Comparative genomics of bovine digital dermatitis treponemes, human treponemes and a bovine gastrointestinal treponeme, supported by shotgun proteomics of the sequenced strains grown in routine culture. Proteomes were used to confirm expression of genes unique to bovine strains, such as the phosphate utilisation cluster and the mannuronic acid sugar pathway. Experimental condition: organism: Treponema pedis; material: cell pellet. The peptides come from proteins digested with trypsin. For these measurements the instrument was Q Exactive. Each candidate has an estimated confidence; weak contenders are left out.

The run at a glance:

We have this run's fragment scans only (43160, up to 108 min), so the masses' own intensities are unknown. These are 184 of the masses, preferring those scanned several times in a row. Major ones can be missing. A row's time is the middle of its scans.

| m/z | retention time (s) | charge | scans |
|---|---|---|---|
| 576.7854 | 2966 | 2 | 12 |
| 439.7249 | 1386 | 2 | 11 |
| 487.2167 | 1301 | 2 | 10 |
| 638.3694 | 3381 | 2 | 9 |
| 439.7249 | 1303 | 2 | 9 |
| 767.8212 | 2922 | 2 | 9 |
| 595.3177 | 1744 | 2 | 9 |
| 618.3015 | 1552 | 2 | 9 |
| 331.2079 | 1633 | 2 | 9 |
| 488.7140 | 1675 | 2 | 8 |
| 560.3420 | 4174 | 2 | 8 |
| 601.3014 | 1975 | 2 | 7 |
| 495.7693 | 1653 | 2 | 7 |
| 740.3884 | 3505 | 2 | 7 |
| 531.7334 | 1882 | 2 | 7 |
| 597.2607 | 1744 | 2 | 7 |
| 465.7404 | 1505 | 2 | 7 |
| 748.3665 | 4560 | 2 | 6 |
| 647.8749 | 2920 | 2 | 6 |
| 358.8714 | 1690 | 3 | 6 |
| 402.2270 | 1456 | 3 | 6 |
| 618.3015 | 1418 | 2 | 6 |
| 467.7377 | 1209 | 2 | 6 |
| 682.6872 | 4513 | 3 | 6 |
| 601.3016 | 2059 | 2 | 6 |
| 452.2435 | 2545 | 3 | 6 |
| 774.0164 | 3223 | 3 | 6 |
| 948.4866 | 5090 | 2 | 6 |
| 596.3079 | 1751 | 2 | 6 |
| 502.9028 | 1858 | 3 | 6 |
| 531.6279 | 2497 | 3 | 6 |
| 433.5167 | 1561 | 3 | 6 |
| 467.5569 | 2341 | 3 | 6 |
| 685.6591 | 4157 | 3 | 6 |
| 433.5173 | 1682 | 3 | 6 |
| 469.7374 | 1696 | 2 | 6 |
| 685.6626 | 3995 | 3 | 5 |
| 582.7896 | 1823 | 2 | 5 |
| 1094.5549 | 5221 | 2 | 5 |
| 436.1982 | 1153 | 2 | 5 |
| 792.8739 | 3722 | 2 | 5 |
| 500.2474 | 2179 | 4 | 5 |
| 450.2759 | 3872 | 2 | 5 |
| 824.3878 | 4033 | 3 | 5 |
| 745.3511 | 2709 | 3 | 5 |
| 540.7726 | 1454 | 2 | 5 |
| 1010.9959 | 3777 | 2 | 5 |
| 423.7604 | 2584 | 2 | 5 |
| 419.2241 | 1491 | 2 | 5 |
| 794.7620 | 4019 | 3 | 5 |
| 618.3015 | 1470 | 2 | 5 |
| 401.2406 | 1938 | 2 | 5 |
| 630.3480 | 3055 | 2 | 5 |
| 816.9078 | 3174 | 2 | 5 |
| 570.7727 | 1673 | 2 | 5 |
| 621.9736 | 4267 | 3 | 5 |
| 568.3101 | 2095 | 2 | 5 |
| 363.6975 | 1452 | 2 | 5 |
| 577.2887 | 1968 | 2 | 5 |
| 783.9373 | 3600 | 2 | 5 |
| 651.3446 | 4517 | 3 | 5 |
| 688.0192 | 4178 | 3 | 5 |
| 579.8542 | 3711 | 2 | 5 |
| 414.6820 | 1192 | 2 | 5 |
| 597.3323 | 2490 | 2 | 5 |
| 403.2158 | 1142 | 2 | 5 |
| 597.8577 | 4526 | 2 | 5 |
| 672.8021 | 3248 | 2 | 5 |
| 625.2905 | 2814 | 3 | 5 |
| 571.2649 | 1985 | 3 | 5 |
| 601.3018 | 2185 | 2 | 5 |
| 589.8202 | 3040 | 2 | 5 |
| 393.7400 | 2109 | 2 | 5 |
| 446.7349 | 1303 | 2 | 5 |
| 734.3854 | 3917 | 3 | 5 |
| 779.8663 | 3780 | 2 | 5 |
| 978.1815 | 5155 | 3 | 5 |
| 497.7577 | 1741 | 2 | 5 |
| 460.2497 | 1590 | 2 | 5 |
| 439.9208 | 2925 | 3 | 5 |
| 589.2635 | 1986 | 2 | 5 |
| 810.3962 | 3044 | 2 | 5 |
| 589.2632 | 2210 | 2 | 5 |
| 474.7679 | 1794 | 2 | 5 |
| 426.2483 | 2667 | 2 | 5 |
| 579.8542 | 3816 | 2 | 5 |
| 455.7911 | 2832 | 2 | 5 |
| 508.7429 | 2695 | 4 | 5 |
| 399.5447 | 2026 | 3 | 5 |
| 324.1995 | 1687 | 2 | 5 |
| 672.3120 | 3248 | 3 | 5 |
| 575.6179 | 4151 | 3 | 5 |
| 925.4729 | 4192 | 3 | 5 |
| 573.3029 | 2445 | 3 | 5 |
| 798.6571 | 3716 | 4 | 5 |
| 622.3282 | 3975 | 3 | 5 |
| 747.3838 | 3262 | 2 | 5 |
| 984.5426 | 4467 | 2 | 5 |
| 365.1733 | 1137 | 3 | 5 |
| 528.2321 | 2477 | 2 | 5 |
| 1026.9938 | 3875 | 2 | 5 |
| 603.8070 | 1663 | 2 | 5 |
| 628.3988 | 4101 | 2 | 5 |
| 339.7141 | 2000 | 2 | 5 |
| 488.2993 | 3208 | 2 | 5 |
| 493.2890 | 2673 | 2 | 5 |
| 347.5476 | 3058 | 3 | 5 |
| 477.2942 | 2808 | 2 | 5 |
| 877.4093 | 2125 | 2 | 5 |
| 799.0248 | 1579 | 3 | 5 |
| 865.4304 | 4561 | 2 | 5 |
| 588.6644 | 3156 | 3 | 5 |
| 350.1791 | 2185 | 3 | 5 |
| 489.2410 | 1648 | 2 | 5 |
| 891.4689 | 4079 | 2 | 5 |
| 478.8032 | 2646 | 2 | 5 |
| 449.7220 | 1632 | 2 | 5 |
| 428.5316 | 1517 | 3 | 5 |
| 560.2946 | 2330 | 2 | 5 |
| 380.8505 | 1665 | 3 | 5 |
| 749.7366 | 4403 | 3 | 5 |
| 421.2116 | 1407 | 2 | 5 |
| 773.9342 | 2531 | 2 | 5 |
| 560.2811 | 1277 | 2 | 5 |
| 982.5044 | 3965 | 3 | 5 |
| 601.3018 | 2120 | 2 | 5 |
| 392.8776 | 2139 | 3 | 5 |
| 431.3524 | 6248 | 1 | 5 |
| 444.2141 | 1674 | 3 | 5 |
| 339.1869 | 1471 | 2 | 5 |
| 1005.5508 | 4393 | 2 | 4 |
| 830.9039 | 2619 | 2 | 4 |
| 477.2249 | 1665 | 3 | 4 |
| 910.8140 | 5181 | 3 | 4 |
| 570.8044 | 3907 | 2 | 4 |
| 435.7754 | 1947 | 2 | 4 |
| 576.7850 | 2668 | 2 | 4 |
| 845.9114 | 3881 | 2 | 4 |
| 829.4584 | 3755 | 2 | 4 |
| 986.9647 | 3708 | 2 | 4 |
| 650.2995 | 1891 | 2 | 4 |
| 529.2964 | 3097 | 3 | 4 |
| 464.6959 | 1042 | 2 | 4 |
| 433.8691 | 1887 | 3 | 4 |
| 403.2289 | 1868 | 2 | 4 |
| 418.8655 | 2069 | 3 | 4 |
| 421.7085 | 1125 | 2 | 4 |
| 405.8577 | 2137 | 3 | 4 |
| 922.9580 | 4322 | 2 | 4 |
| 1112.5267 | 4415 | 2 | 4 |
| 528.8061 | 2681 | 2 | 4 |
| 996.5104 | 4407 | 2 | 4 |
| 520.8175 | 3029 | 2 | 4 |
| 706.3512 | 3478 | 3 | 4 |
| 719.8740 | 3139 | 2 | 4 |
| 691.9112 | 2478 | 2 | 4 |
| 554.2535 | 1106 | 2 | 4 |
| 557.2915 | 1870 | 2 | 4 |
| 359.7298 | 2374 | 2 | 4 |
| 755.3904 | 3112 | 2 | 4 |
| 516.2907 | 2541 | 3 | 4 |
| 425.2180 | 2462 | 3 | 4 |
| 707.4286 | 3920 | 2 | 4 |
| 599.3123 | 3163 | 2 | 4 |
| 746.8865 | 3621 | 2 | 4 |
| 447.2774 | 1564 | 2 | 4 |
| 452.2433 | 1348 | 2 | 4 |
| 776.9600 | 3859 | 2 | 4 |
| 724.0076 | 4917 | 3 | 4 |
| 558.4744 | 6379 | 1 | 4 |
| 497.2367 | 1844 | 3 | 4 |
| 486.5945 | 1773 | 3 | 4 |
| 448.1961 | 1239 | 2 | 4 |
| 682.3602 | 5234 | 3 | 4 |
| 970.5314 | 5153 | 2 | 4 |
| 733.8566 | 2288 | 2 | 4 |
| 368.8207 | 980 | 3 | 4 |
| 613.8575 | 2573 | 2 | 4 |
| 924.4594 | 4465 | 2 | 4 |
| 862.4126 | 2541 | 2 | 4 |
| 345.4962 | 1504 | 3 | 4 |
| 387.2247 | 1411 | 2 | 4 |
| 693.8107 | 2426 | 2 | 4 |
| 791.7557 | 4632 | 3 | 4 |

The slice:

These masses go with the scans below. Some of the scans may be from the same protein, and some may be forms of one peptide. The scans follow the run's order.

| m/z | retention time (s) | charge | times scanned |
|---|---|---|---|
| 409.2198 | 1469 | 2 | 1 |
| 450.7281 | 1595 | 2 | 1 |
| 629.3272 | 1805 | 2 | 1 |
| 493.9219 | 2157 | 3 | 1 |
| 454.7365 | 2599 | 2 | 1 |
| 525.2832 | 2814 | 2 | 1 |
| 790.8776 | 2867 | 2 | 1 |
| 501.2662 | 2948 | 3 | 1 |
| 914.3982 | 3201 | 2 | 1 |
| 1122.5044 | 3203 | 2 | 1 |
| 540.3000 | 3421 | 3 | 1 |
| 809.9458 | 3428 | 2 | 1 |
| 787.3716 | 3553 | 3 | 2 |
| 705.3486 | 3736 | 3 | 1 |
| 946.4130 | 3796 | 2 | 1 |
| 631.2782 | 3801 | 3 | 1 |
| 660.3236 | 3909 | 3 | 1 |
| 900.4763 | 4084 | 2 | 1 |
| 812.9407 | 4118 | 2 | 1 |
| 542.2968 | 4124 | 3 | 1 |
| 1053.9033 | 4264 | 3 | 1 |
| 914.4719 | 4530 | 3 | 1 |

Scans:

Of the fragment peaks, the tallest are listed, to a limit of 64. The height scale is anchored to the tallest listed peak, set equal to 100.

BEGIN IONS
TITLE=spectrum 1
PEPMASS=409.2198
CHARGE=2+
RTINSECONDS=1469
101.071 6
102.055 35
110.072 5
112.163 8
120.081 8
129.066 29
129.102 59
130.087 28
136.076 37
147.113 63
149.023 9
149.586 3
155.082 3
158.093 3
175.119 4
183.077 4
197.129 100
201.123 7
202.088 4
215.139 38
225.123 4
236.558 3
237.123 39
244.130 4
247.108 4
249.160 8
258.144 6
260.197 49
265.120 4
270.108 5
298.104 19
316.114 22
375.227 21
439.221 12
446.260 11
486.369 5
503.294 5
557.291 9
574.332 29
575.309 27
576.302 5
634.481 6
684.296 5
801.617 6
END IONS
Ions assigned: y1 147.113, y2 260.197, y3 375.227, y4 446.260, y5 575.309, y1-H2O 129.102, y1-NH3 130.087, y5-H2O 557.291, b2-H2O 225.123, a1 102.055, a2 215.139, int(EAD-H2O) 298.104, int(EAD) 316.114
Best hit: EIEADIK - probable, 90%
From: Ribonucleoside-diphosphate reductase (nrdA, S6A803, Treponema pedis)

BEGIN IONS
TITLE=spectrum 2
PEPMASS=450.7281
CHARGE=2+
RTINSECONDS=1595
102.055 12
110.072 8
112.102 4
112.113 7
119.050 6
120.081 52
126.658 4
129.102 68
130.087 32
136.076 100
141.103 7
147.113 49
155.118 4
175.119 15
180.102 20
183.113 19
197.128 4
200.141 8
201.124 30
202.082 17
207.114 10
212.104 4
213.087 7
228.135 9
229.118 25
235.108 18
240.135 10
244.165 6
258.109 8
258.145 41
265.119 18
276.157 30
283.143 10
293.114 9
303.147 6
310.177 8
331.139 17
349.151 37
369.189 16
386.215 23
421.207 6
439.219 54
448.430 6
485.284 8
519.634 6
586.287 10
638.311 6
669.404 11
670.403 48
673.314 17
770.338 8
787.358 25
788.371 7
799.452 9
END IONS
Ions assigned: y1 147.113, y2 276.157, y3 439.219, y4 586.287, y5 673.314, y6 787.358, b2 228.135, y1-H2O 129.102, y1-NH3 130.087, y2-H2O 258.145, y3-H2O 421.207, y6-NH3 770.338, a2 200.141, int(NS) 202.082, int(SF-CO) 207.114, int(SF) 235.108, int(YE-CO) 265.119, int(YE) 293.114, int(NSF-H2O) 331.139, int(NSF) 349.151, E immonium 102.055, F immonium 120.081, Y immonium 136.076
Best hit: INSFYEK - secure, 98%
From: Ribonucleoside-diphosphate reductase (nrdA, S6A803, Treponema pedis)

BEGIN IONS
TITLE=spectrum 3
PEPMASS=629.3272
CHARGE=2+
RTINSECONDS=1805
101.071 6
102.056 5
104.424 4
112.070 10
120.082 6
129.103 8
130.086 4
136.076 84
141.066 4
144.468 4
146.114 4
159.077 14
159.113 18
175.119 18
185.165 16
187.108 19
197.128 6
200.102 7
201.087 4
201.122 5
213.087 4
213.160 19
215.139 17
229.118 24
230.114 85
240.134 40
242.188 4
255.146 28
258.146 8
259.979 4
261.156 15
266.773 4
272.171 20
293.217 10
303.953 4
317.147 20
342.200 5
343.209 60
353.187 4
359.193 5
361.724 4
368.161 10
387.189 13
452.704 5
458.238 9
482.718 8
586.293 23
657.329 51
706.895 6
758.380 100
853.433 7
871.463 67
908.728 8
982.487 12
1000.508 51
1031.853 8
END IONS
Ions assigned: y1 175.119, y2 272.171, y3 343.209, y4 458.238, y5 586.293, y6 657.329, y7 758.380, y8 871.463, y9 1000.508, b2 159.077, b3 258.146, b4 387.189, y2-NH3 255.146, y9-H2O 982.487, b2-H2O 141.066, b3-H2O 240.134, a4 359.193, int(SV-CO) 159.113, int(SV) 187.108, int(LT-H2O) 197.128, int(AQ) 200.102, int(VE-CO) 201.122, int(LT) 215.139, int(VE) 229.118, int(VEL) 342.200, Q immonium 101.071, E immonium 102.056
Best hit: ASVELTAQDAPR - secure, 99%
From: Ribonucleoside-diphosphate reductase (nrdA, S6A803, Treponema pedis)

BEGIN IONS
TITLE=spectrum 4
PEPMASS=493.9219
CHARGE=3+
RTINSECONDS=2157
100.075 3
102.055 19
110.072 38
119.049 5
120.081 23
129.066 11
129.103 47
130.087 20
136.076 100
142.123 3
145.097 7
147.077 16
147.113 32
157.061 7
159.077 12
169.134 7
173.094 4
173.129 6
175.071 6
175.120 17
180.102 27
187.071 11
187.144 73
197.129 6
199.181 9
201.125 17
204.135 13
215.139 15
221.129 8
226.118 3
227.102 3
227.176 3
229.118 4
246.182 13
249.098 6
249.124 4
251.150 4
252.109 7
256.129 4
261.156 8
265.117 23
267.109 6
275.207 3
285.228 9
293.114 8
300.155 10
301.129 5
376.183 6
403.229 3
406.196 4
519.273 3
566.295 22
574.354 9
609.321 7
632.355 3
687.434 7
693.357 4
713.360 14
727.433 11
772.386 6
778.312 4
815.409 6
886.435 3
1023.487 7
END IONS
Ions assigned: y1 147.113, y2 246.182, y5 609.321, y6 772.386, y7 886.435, y8 1023.487, b2 215.139, y1-H2O 129.103, y1-NH3 130.087, b2-H2O 197.129, a2 187.144, int(AEV) 300.155, E immonium 102.055, H immonium 110.072, Y immonium 136.076
Best hit: TLIEHNYYAEVK - secure, 99%
From: Ribonucleoside-diphosphate reductase (nrdA, S6A803, Treponema pedis)

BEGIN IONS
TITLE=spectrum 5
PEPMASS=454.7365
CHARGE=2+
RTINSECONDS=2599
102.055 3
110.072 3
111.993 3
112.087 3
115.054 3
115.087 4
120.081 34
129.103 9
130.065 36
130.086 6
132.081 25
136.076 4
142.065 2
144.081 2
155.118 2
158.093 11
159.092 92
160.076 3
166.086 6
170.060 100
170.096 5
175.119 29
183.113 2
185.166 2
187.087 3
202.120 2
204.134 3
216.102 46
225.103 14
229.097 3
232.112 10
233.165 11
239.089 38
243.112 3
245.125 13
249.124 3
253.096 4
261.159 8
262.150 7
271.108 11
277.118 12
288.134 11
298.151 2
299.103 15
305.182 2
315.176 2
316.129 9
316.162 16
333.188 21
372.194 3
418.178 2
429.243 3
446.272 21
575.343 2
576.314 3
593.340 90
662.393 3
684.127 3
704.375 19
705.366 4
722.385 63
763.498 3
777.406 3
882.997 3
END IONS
Ions assigned: y1 175.119, y2 262.150, y3 333.188, y4 446.272, y5 593.340, y6 722.385, b2 316.129, y1-NH3 158.093, y2-NH3 245.125, y3-H2O 315.176, y3-NH3 316.162, y4-NH3 429.243, y5-NH3 576.314, y6-H2O 704.375, a2 288.134, int(FI-CO) 233.165, int(EF-CO) 249.124, int(FI) 261.159, int(EF) 277.118, E immonium 102.055, R-NH3 immonium 112.087, F immonium 120.081, W immonium 159.092
Best hit: WEFIASR - secure, 99%
From: Ribonucleoside-diphosphate reductase (nrdA, S6A803, Treponema pedis)

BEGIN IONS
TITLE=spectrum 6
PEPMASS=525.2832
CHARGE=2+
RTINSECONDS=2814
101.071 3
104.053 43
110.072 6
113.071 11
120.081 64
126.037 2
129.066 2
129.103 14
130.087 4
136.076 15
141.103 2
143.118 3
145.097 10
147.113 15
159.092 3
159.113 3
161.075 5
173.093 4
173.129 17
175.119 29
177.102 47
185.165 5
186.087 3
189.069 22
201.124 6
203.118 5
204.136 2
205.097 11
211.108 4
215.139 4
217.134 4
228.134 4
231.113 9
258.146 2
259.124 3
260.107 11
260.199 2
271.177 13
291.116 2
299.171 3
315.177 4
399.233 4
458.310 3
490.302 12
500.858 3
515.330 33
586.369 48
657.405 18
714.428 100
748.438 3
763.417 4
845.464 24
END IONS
Ions assigned: y1 175.119, y4 458.310, y5 515.330, y6 586.369, y7 657.405, y8 714.428, y9 845.464, b2 205.097, y2-NH3 271.177, a2 177.102, int(GA-CO) 101.071, int(GA) 129.066, int(MG-CO) 161.075, int(AGG) 186.087, int(MG) 189.069, int(GGI) 228.134, int(MGA) 260.107, int(AGGI) 299.171, M immonium 104.053, F immonium 120.081
Best hit: GFMGAAGGIIR - secure, 99%
From: Ribonucleoside-diphosphate reductase (nrdA, S6A803, Treponema pedis)

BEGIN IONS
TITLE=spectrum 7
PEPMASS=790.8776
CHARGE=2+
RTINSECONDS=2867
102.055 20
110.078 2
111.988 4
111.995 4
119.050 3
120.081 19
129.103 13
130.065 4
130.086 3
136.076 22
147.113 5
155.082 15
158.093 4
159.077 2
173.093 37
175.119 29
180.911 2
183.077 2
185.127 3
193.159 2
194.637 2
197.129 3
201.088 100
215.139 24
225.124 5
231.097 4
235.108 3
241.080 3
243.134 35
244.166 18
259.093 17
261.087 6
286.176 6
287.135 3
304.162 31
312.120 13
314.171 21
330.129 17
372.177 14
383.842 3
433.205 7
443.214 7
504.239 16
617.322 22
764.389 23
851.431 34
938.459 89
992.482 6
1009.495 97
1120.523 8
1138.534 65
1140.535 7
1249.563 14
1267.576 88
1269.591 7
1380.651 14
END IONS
Ions assigned: y1 175.119, y2 304.162, y3 433.205, y4 504.239, y5 617.322, y6 764.389, y7 851.431, y8 938.459, y9 1009.495, y10 1138.534, y11 1267.576, y12 1380.651, b2 201.088, b3 314.171, b4 443.214, y1-NH3 158.093, y2-NH3 287.135, y9-NH3 992.482, y10-H2O 1120.523, y11-H2O 1249.563, b2-H2O 183.077, a2 173.093, a3 286.176, int(AS) 159.077, int(LA) 185.127, int(EI-CO) 215.139, int(EI-H2O) 225.124, int(EE-CO) 231.097, int(SF) 235.108, int(EE-H2O) 241.080, int(EI) 243.134, int(EE) 259.093, int(EEA-H2O) 312.120, int(EEA) 330.129, int(EIE) 372.177, E immonium 102.055, F immonium 120.081
Best hit: AEIEEASSFLAEER - secure, 99%
From: Ribonucleoside-diphosphate reductase (nrdA, S6A803, Treponema pedis)

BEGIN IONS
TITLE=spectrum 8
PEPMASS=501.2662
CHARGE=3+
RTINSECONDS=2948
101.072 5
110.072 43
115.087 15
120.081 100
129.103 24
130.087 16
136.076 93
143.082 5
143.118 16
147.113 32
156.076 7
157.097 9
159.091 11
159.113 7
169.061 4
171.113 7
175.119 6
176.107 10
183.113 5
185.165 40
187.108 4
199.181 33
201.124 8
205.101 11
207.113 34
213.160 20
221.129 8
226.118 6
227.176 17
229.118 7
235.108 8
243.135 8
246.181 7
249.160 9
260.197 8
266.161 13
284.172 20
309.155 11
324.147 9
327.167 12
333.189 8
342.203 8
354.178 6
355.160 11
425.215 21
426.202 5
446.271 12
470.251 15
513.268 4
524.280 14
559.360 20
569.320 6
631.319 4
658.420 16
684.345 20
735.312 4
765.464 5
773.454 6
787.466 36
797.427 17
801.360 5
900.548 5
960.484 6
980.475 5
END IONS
Ions assigned: y1 147.113, y2 284.172, y3 470.251, y4 569.320, y5 684.345, y6 797.427, y7 960.484, y1-H2O 129.103, y1-NH3 130.087, y2-H2O 266.161, b2-NH3 169.061, b4-H2O 354.178, b4-NH3 355.160, b5-H2O 425.215, b5-NH3 426.202, b6-H2O 524.280, a1 101.072, H immonium 110.072, Y immonium 136.076, W immonium 159.091
Best hit: QGSVAVYLDVWHK - secure, 99%
From: Ribonucleoside-diphosphate reductase (nrdA, S6A803, Treponema pedis)

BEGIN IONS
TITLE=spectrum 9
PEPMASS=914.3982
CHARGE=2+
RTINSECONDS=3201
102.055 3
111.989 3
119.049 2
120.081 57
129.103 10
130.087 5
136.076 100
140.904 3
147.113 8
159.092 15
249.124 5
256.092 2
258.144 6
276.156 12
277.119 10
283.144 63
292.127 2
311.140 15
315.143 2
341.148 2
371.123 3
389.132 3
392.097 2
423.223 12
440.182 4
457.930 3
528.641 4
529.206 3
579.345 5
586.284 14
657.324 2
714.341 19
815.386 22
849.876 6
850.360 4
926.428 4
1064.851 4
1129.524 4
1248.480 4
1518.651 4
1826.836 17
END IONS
Ions assigned: y1 147.113, y2 276.156, y3 423.223, y4 586.284, y5 657.324, y6 714.341, y7 815.386, y9 1129.524, b2 311.140, b3 440.182, y1-H2O 129.103, y1-NH3 130.087, y2-H2O 258.144, y8-NH3 926.428, a2 283.144, int(FE-CO) 249.124, int(FE) 277.119, int(GAY) 292.127, int(WQ) 315.143, int(EGSD) 389.132, E immonium 102.055, F immonium 120.081, Y immonium 136.076, W immonium 159.092
Best hit: YFEGSDWQTGAYFEK - secure, 99%
From: Ribonucleoside-diphosphate reductase (nrdA, S6A803, Treponema pedis)

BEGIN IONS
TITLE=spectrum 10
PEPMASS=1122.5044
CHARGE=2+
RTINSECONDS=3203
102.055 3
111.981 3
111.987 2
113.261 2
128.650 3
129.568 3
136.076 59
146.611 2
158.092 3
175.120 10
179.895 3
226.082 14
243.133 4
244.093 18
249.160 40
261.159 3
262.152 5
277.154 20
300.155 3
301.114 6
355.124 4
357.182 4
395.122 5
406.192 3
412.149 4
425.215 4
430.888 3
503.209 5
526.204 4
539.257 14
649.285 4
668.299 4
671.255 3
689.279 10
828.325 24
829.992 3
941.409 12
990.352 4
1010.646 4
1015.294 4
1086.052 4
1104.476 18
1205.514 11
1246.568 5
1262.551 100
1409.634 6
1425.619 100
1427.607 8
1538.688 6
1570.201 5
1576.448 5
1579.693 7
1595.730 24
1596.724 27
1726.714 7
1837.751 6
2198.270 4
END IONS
Ions assigned: y1 175.120, y2 262.152, y3 425.215, y4 539.257, y5 668.299, y6 828.325, y7 941.409, y8 1104.476, y9 1205.514, y10 1262.551, y11 1425.619, y12 1538.688, y13 1595.730, b2 277.154, b3 406.192, b5 649.285, y1-NH3 158.092, b4-NH3 503.209, b6-NH3 689.279, a2 249.160, int(EN-H2O) 226.082, int(LE) 243.133, int(EN) 244.093, int(EGL) 300.155, int(NEG) 301.114, E immonium 102.055, Y immonium 136.076, y13 isotope 1596.724
Best hit: YLENEGLYGTYIC(cam)ENYSR - secure, 99%
From: Ribonucleoside-diphosphate reductase (nrdA, S6A803, Treponema pedis)

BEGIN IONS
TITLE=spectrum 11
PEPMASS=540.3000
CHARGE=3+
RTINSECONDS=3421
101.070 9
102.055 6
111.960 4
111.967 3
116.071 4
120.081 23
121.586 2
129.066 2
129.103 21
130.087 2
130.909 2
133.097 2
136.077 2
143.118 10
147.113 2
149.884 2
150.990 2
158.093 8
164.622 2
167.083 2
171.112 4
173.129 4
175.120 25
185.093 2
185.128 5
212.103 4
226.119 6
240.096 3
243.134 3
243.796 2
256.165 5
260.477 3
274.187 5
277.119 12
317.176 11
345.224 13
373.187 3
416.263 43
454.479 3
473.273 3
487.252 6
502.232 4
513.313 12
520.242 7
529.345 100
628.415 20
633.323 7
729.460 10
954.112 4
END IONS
Ions assigned: y1 175.120, y2 274.187, y3 345.224, y4 416.263, y5 529.345, y6 628.415, y7 729.460, b4 520.242, b5 633.323, y1-NH3 158.093, b2-H2O 226.119, b3-H2O 373.187, b4-H2O 502.232, int(AV-CO) 143.118, int(AV) 171.112, int(LA) 185.128, int(EI) 243.134, int(LAA) 256.165, int(FE) 277.119, Q immonium 101.070, E immonium 102.055, F immonium 120.081
Best hit: DKFEIEQTVLAAVR - secure, 99%
From: Ribonucleoside-diphosphate reductase (nrdA, S6A803, Treponema pedis)

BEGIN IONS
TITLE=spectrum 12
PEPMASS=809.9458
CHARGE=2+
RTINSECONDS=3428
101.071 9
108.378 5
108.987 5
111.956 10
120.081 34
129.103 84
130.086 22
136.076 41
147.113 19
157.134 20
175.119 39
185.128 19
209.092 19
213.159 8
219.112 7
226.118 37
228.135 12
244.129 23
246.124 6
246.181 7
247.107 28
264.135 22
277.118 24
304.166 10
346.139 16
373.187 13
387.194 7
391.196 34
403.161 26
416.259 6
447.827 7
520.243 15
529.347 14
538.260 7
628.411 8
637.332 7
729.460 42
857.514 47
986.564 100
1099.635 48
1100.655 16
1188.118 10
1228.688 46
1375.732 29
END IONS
The same neutral mass as scan 11, at another charge and at about the same time. Recurring here: that scan's b4, y1, y4, y5, y6 and y7.
Ions assigned: y1 175.119, y4 416.259, y5 529.347, y6 628.411, y7 729.460, y8 857.514, y9 986.564, y10 1099.635, y11 1228.688, y12 1375.732, b2 244.129, b3 391.196, b4 520.243, b2-H2O 226.118, b3-H2O 373.187, int(LA-CO) 157.134, int(LA) 185.128, int(VL) 213.159, int(FE) 277.118, Q immonium 101.071, F immonium 120.081
Best hit: DKFEIEQTVLAAVR - secure, 99%
From: Ribonucleoside-diphosphate reductase (nrdA, S6A803, Treponema pedis)

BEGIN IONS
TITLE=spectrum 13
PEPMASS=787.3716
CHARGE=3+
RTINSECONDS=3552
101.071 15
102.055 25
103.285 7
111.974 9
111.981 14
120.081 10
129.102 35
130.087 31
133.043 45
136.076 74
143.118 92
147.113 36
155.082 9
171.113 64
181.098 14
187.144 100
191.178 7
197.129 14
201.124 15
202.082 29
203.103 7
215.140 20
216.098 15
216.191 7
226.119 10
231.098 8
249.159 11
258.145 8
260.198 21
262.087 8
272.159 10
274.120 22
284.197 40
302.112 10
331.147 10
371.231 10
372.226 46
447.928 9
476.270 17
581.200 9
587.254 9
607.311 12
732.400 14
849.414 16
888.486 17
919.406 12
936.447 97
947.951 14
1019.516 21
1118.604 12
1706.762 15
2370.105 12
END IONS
Ions assigned: y1 147.113, y2 260.198, y4 476.270, y5 607.311, y7 849.414, y8 936.447, b2 171.113, b3 284.197, y1-H2O 129.102, y1-NH3 130.087, y3-H2O 371.231, a2 143.118, int(IS) 201.124, int(SN) 202.082, int(TE-CO) 203.103, int(SQ) 216.098, int(TE) 231.098, int(C(cam)T) 262.087, int(LC(cam)) 274.120, Q immonium 101.071, E immonium 102.055, C(cam) immonium 133.043, Y immonium 136.076
Best hit: GIIYC(cam)SNLC(cam)TEISQNMSEIK - probable, 90%
From: Ribonucleoside-diphosphate reductase (nrdA, S6A803, Treponema pedis)

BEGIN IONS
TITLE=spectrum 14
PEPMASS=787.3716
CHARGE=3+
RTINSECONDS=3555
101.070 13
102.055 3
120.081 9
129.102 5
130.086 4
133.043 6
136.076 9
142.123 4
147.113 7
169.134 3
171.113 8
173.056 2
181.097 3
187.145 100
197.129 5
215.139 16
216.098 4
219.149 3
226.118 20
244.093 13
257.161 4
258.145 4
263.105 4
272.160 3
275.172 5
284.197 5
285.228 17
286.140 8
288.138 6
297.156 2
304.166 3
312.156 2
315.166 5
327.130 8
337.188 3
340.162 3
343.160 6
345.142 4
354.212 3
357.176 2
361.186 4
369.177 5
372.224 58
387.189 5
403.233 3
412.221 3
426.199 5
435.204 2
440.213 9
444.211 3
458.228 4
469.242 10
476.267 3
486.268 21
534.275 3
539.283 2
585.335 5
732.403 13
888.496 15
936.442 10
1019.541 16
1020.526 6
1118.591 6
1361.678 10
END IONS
The same precursor as scan 13 and at about the same time. Shared peaks include that scan's b2, b3, y1, y4 and y8.
Ions assigned: y1 147.113, y4 476.267, y6^2 361.186, y8 936.442, b2 171.113, b3 284.197, y1-H2O 129.102, y1-NH3 130.086, Q immonium 101.070, E immonium 102.055, C(cam) immonium 133.043, Y immonium 136.076
Best hit: GIIYC(cam)SNLC(cam)TEISQNMSEIK - probable, 90%
From: Ribonucleoside-diphosphate reductase (nrdA, S6A803, Treponema pedis)

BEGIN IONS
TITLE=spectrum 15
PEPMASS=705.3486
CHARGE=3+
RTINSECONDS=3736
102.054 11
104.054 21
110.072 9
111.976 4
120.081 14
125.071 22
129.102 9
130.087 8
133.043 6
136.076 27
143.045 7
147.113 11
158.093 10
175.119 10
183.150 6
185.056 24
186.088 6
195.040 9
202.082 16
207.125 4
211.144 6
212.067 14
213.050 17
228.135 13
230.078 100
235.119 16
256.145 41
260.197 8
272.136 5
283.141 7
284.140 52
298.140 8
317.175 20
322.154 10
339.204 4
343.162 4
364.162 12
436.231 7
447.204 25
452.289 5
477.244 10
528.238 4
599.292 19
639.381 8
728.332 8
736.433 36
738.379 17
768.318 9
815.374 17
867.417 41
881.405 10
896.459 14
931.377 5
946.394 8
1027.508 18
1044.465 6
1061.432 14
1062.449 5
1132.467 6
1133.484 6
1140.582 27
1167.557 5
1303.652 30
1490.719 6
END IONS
Ions assigned: y1 147.113, y2 260.197, y5 639.381, y6 736.433, y7 896.459, y8 1027.508, y9 1140.582, y10 1303.652, b2 230.078, b3 343.162, b5 528.238, y1-H2O 129.102, y1-NH3 130.087, b2-H2O 212.067, b2-NH3 213.050, a2 202.082, int(NAP) 283.141, int(PHE) 364.162, int(PWY) 447.204, int(PHEI) 477.244, E immonium 102.054, M immonium 104.054, H immonium 110.072, C(cam) immonium 133.043, Y immonium 136.076
Best hit: DNINAPWYLMC(cam)PHEILK - secure, 99%
From: Ribonucleoside-diphosphate reductase (nrdA, S6A803, Treponema pedis)

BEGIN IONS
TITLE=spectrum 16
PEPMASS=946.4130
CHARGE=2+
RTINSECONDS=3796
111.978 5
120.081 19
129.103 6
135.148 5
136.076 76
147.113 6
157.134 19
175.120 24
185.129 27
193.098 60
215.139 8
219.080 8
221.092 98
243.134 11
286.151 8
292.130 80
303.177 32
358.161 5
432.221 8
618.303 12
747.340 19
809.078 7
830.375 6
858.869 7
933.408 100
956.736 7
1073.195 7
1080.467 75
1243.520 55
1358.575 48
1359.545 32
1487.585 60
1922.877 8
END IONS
Ions assigned: y1 175.120, y2 303.177, y3 432.221, y4 618.303, y5 747.340, y7 933.408, y8 1080.467, y9 1243.520, y10 1358.575, y11 1487.585, b2 221.092, b3 292.130, y2-NH3 286.151, a2 193.098, int(AL-CO) 157.134, int(AL) 185.129, int(LE-CO) 215.139, int(LE) 243.134, int(LED) 358.161, F immonium 120.081, Y immonium 136.076
Best hit: GYALEDYFGEEWEQR - secure, 99%
From: Ribonucleoside-diphosphate reductase (nrdA, S6A803, Treponema pedis)

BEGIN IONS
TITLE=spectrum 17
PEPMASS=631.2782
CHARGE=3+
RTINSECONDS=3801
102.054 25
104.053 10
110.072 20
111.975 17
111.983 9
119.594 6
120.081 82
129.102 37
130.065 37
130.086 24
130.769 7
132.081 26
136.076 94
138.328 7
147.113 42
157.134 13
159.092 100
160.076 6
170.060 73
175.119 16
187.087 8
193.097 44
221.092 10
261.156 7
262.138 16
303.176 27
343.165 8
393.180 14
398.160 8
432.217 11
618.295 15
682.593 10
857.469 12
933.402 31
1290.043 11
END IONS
Same neutral mass as scan 16, at another charge and at about the same time. The peaks in common include that scan's b2, y1, y2, y3, y4 and y7.
Ions assigned: y1 175.119, y2 303.176, y3 432.217, y4 618.295, y7 933.402, b2 221.092, a2 193.097, E immonium 102.054, F immonium 120.081, Y immonium 136.076, W immonium 159.092
Best hit: GYALEDYFGEEWEQR - probable, 90%
From: Ribonucleoside-diphosphate reductase (nrdA, S6A803, Treponema pedis)

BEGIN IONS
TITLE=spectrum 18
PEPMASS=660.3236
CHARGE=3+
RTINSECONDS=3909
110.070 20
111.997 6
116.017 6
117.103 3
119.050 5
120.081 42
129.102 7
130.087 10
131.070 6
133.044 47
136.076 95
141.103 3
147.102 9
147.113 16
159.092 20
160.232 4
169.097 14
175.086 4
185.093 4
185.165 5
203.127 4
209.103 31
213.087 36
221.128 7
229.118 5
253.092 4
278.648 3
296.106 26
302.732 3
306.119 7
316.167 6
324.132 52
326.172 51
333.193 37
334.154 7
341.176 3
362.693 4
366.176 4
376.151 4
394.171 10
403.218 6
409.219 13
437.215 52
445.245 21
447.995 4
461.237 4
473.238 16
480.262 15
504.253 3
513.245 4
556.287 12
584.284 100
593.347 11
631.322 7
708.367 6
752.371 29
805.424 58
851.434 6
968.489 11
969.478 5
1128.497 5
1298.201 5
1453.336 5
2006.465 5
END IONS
Ions assigned: y1 147.113, y2 333.193, y3 480.262, y4 593.347, y5 708.367, y6 805.424, y6^2 403.218, y7 968.489, b2 209.103, b3 324.132, b4 437.215, b5 584.284, b6^2 341.176, b7 752.371, b8 851.434, y1-H2O 129.102, y1-NH3 130.087, y2-NH3 316.167, b3-H2O 306.119, a4 409.219, a5 556.287, int(PA-CO) 141.103, int(PA) 169.097, int(PD-CO) 185.093, int(PD) 213.087, int(DI) 229.118, int(HD) 253.092, int(PDL) 326.172, int(FW) 334.154, int(HDI) 366.176, int(YPD) 376.151, int(DIFP) 473.238, int(HDIF) 513.245, H immonium 110.070, F immonium 120.081, C(cam) immonium 133.044, Y immonium 136.076, W immonium 159.092
Best hit: AHDIFPAVC(cam)YPDLFWK - secure, 99%
From: Ribonucleoside-diphosphate reductase (nrdA, S6A803, Treponema pedis)

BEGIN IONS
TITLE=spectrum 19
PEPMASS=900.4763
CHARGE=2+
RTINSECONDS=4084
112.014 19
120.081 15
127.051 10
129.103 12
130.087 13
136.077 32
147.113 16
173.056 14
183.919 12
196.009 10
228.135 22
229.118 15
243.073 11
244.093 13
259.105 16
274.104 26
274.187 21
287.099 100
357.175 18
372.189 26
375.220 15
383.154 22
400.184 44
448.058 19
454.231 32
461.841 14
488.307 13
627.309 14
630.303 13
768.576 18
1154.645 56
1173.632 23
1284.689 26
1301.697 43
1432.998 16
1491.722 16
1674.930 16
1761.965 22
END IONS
Ions assigned: y1 147.113, y3 375.220, y4 488.307, y10 1173.632, y11 1301.697, b2 173.056, b3 287.099, b4 400.184, b6 627.309, y1-H2O 129.103, y1-NH3 130.087, y11-NH3 1284.689, b4-NH3 383.154, a3 259.105, a4 372.189, int(NL) 228.135, int(VE) 229.118, int(QD) 244.093, int(QVE) 357.175
Best hit: N(deam)GNLVQVETIQDLVEK - probable, 90%
From: Ribonucleoside-diphosphate reductase (nrdA, S6A803, Treponema pedis)

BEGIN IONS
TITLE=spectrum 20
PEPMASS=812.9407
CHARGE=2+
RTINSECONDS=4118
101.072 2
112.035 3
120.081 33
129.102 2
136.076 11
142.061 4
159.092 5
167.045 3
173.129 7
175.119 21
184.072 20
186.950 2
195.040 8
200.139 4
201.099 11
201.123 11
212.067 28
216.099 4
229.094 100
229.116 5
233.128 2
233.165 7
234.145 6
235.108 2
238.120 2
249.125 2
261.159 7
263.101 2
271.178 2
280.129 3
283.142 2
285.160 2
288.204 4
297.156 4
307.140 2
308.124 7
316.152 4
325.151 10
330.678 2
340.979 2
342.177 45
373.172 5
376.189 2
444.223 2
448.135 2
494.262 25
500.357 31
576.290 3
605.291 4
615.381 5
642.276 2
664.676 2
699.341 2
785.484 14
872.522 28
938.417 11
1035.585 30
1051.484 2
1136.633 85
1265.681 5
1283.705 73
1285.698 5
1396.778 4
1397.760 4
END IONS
Ions assigned: y1 175.119, y2 288.204, y4 500.357, y5 615.381, y7 785.484, y8 872.522, y9 1035.585, y10 1136.633, y11 1283.705, y12 1396.778, b2 229.094, b3 342.177, y2-NH3 271.178, y11-H2O 1265.681, b2-NH3 212.067, b3-NH3 325.151, a2 201.099, int(LF-CO) 233.165, int(FT) 249.125, int(LF) 261.159, int(YSG) 308.124, int(SGLD) 373.172, F immonium 120.081, Y immonium 136.076
Best hit: NNLFTYSGLDLVLR - secure, 99%
From: Ribonucleoside-diphosphate reductase (nrdA, S6A803, Treponema pedis)

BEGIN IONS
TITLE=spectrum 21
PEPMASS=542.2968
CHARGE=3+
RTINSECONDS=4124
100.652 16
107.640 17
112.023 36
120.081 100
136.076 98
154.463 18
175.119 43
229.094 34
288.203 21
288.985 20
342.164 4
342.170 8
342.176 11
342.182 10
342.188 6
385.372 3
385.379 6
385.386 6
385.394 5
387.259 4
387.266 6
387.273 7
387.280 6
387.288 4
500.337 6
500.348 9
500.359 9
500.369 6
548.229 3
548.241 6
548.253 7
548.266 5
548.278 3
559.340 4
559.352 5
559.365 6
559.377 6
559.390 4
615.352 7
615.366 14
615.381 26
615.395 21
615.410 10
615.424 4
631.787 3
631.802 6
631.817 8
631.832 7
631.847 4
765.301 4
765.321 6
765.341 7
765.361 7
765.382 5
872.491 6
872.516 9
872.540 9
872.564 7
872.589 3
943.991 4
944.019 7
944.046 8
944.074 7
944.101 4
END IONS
The same neutral mass as scan 20, at another charge and at about the same time. Shared peaks include that scan's b2, b3, y1, y2, y4, y5 and y8.
Ions assigned: y1 175.119, y2 288.203, y3 387.273, y4 500.359, y5 615.381, y8 872.516, b2 229.094, b3 342.176, F immonium 120.081, Y immonium 136.076
Best hit: NNLFTYSGLDLVLR - secure, 99%
From: Ribonucleoside-diphosphate reductase (nrdA, S6A803, Treponema pedis)

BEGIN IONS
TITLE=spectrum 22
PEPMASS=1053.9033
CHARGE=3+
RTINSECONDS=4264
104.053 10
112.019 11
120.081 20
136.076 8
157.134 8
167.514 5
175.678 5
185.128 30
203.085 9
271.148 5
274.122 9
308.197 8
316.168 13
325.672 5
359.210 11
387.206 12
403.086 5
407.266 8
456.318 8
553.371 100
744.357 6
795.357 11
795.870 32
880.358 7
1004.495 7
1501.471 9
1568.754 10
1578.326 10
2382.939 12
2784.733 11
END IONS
Ions assigned: y4 456.318, y5 553.371, b2 185.128, b3 316.168, b4 387.206, a2 157.134, a4 359.210, int(AM) 203.085, int(AMA) 274.122, int(IPP) 308.197, int(PPLV) 407.266, M immonium 104.053, F immonium 120.081
Best hit: IAMAIQSAFESVENSPHNNLNIIIPPLVK - uncertain, 60%; alternatively something else - uncertain, 40%
From: Ribonucleoside-diphosphate reductase (nrdA, S6A803, Treponema pedis), if the peptide is right

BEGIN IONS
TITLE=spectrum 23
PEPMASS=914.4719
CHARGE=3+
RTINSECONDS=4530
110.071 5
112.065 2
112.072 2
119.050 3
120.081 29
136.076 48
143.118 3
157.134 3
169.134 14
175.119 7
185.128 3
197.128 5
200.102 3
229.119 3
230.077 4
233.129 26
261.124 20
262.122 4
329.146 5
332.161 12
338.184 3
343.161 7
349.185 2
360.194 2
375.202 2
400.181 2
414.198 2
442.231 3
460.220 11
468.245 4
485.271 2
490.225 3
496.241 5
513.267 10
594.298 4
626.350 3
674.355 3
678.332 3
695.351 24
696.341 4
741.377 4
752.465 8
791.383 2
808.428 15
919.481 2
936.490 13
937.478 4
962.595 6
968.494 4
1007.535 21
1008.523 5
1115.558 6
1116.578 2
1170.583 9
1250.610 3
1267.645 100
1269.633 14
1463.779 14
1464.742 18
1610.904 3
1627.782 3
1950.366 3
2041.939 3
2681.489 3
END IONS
Ions assigned: y1 175.119, y2 338.184, y5 594.298, y6 695.351, y7 808.428, y8 936.490, y9 1007.535, y10 1170.583, y11 1267.645, y13 1463.779, b2 185.128, b4 414.198, b5 513.267, b6 626.350, b7 741.377, b9 968.494, b10 1115.558, y6-NH3 678.332, y11-NH3 1250.610, b5-NH3 496.241, a2 157.134, a5 485.271, int(PV-CO) 169.134, int(PV) 197.128, int(AQ) 200.102, int(LD) 229.119, int(DN) 230.077, int(YP-CO) 233.129, int(YP) 261.124, int(DNV) 329.146, int(PYA) 332.161, int(LDN) 343.161, int(YPV) 360.194, int(LNF) 375.202, int(LDNV) 442.231, int(PYAQ) 460.220, int(PYAQIT) 674.355, F immonium 120.081, Y immonium 136.076
Best hit: ALDNVIDLNFYPVPYAQITNAAYR - secure, 99%
From: Ribonucleoside-diphosphate reductase (nrdA, S6A803, Treponema pedis)

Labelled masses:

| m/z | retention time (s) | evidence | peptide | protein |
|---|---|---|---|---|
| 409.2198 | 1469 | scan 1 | EIEADIK | nrdA |
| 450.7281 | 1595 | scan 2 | INSFYEK | nrdA |
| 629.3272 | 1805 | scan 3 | ASVELTAQDAPR | nrdA |
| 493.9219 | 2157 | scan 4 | TLIEHNYYAEVK | nrdA |
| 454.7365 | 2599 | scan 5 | WEFIASR | nrdA |
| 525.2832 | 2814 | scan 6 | GFMGAAGGIIR | nrdA |
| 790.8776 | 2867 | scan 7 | AEIEEASSFLAEER | nrdA |
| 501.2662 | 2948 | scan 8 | QGSVAVYLDVWHK | nrdA |
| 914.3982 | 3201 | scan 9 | YFEGSDWQTGAYFEK | nrdA |
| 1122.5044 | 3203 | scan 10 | YLENEGLYGTYIC(cam)ENYSR | nrdA |
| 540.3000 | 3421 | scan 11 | DKFEIEQTVLAAVR | nrdA |
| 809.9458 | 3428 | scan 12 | DKFEIEQTVLAAVR | nrdA |
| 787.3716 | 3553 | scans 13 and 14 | GIIYC(cam)SNLC(cam)TEISQNMSEIK | nrdA |
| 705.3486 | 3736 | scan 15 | DNINAPWYLMC(cam)PHEILK | nrdA |
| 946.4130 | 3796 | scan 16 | GYALEDYFGEEWEQR | nrdA |
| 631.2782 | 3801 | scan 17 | GYALEDYFGEEWEQR | nrdA |
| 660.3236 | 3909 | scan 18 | AHDIFPAVC(cam)YPDLFWK | nrdA |
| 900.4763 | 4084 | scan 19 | N(deam)GNLVQVETIQDLVEK | nrdA |
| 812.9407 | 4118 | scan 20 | NNLFTYSGLDLVLR | nrdA |
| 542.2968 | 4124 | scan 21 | NNLFTYSGLDLVLR | nrdA |
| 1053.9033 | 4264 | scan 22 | IAMAIQSAFESVENSPHNNLNIIIPPLVK (uncertain) | nrdA, if the peptide is right |
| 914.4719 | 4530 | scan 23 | ALDNVIDLNFYPVPYAQITNAAYR | nrdA |

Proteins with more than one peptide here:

- Scans 1, 2, 3, 4, 5, 6, 7, 8, 9, 10, 11, 12, 13, 14, 15, 16, 17, 18, 19, 20, 21 and 23: 18 peptides of Ribonucleoside-diphosphate reductase (nrdA, S6A803, Treponema pedis). These scans cover residues 75-81, 86-113, 186-204, 223-229, 232-277, 392-402, 421-433, 452-467, 471-487, 490-504, 556-575, 616-653 and 709-723 of its 873 residues. Scan 22 may belong here too.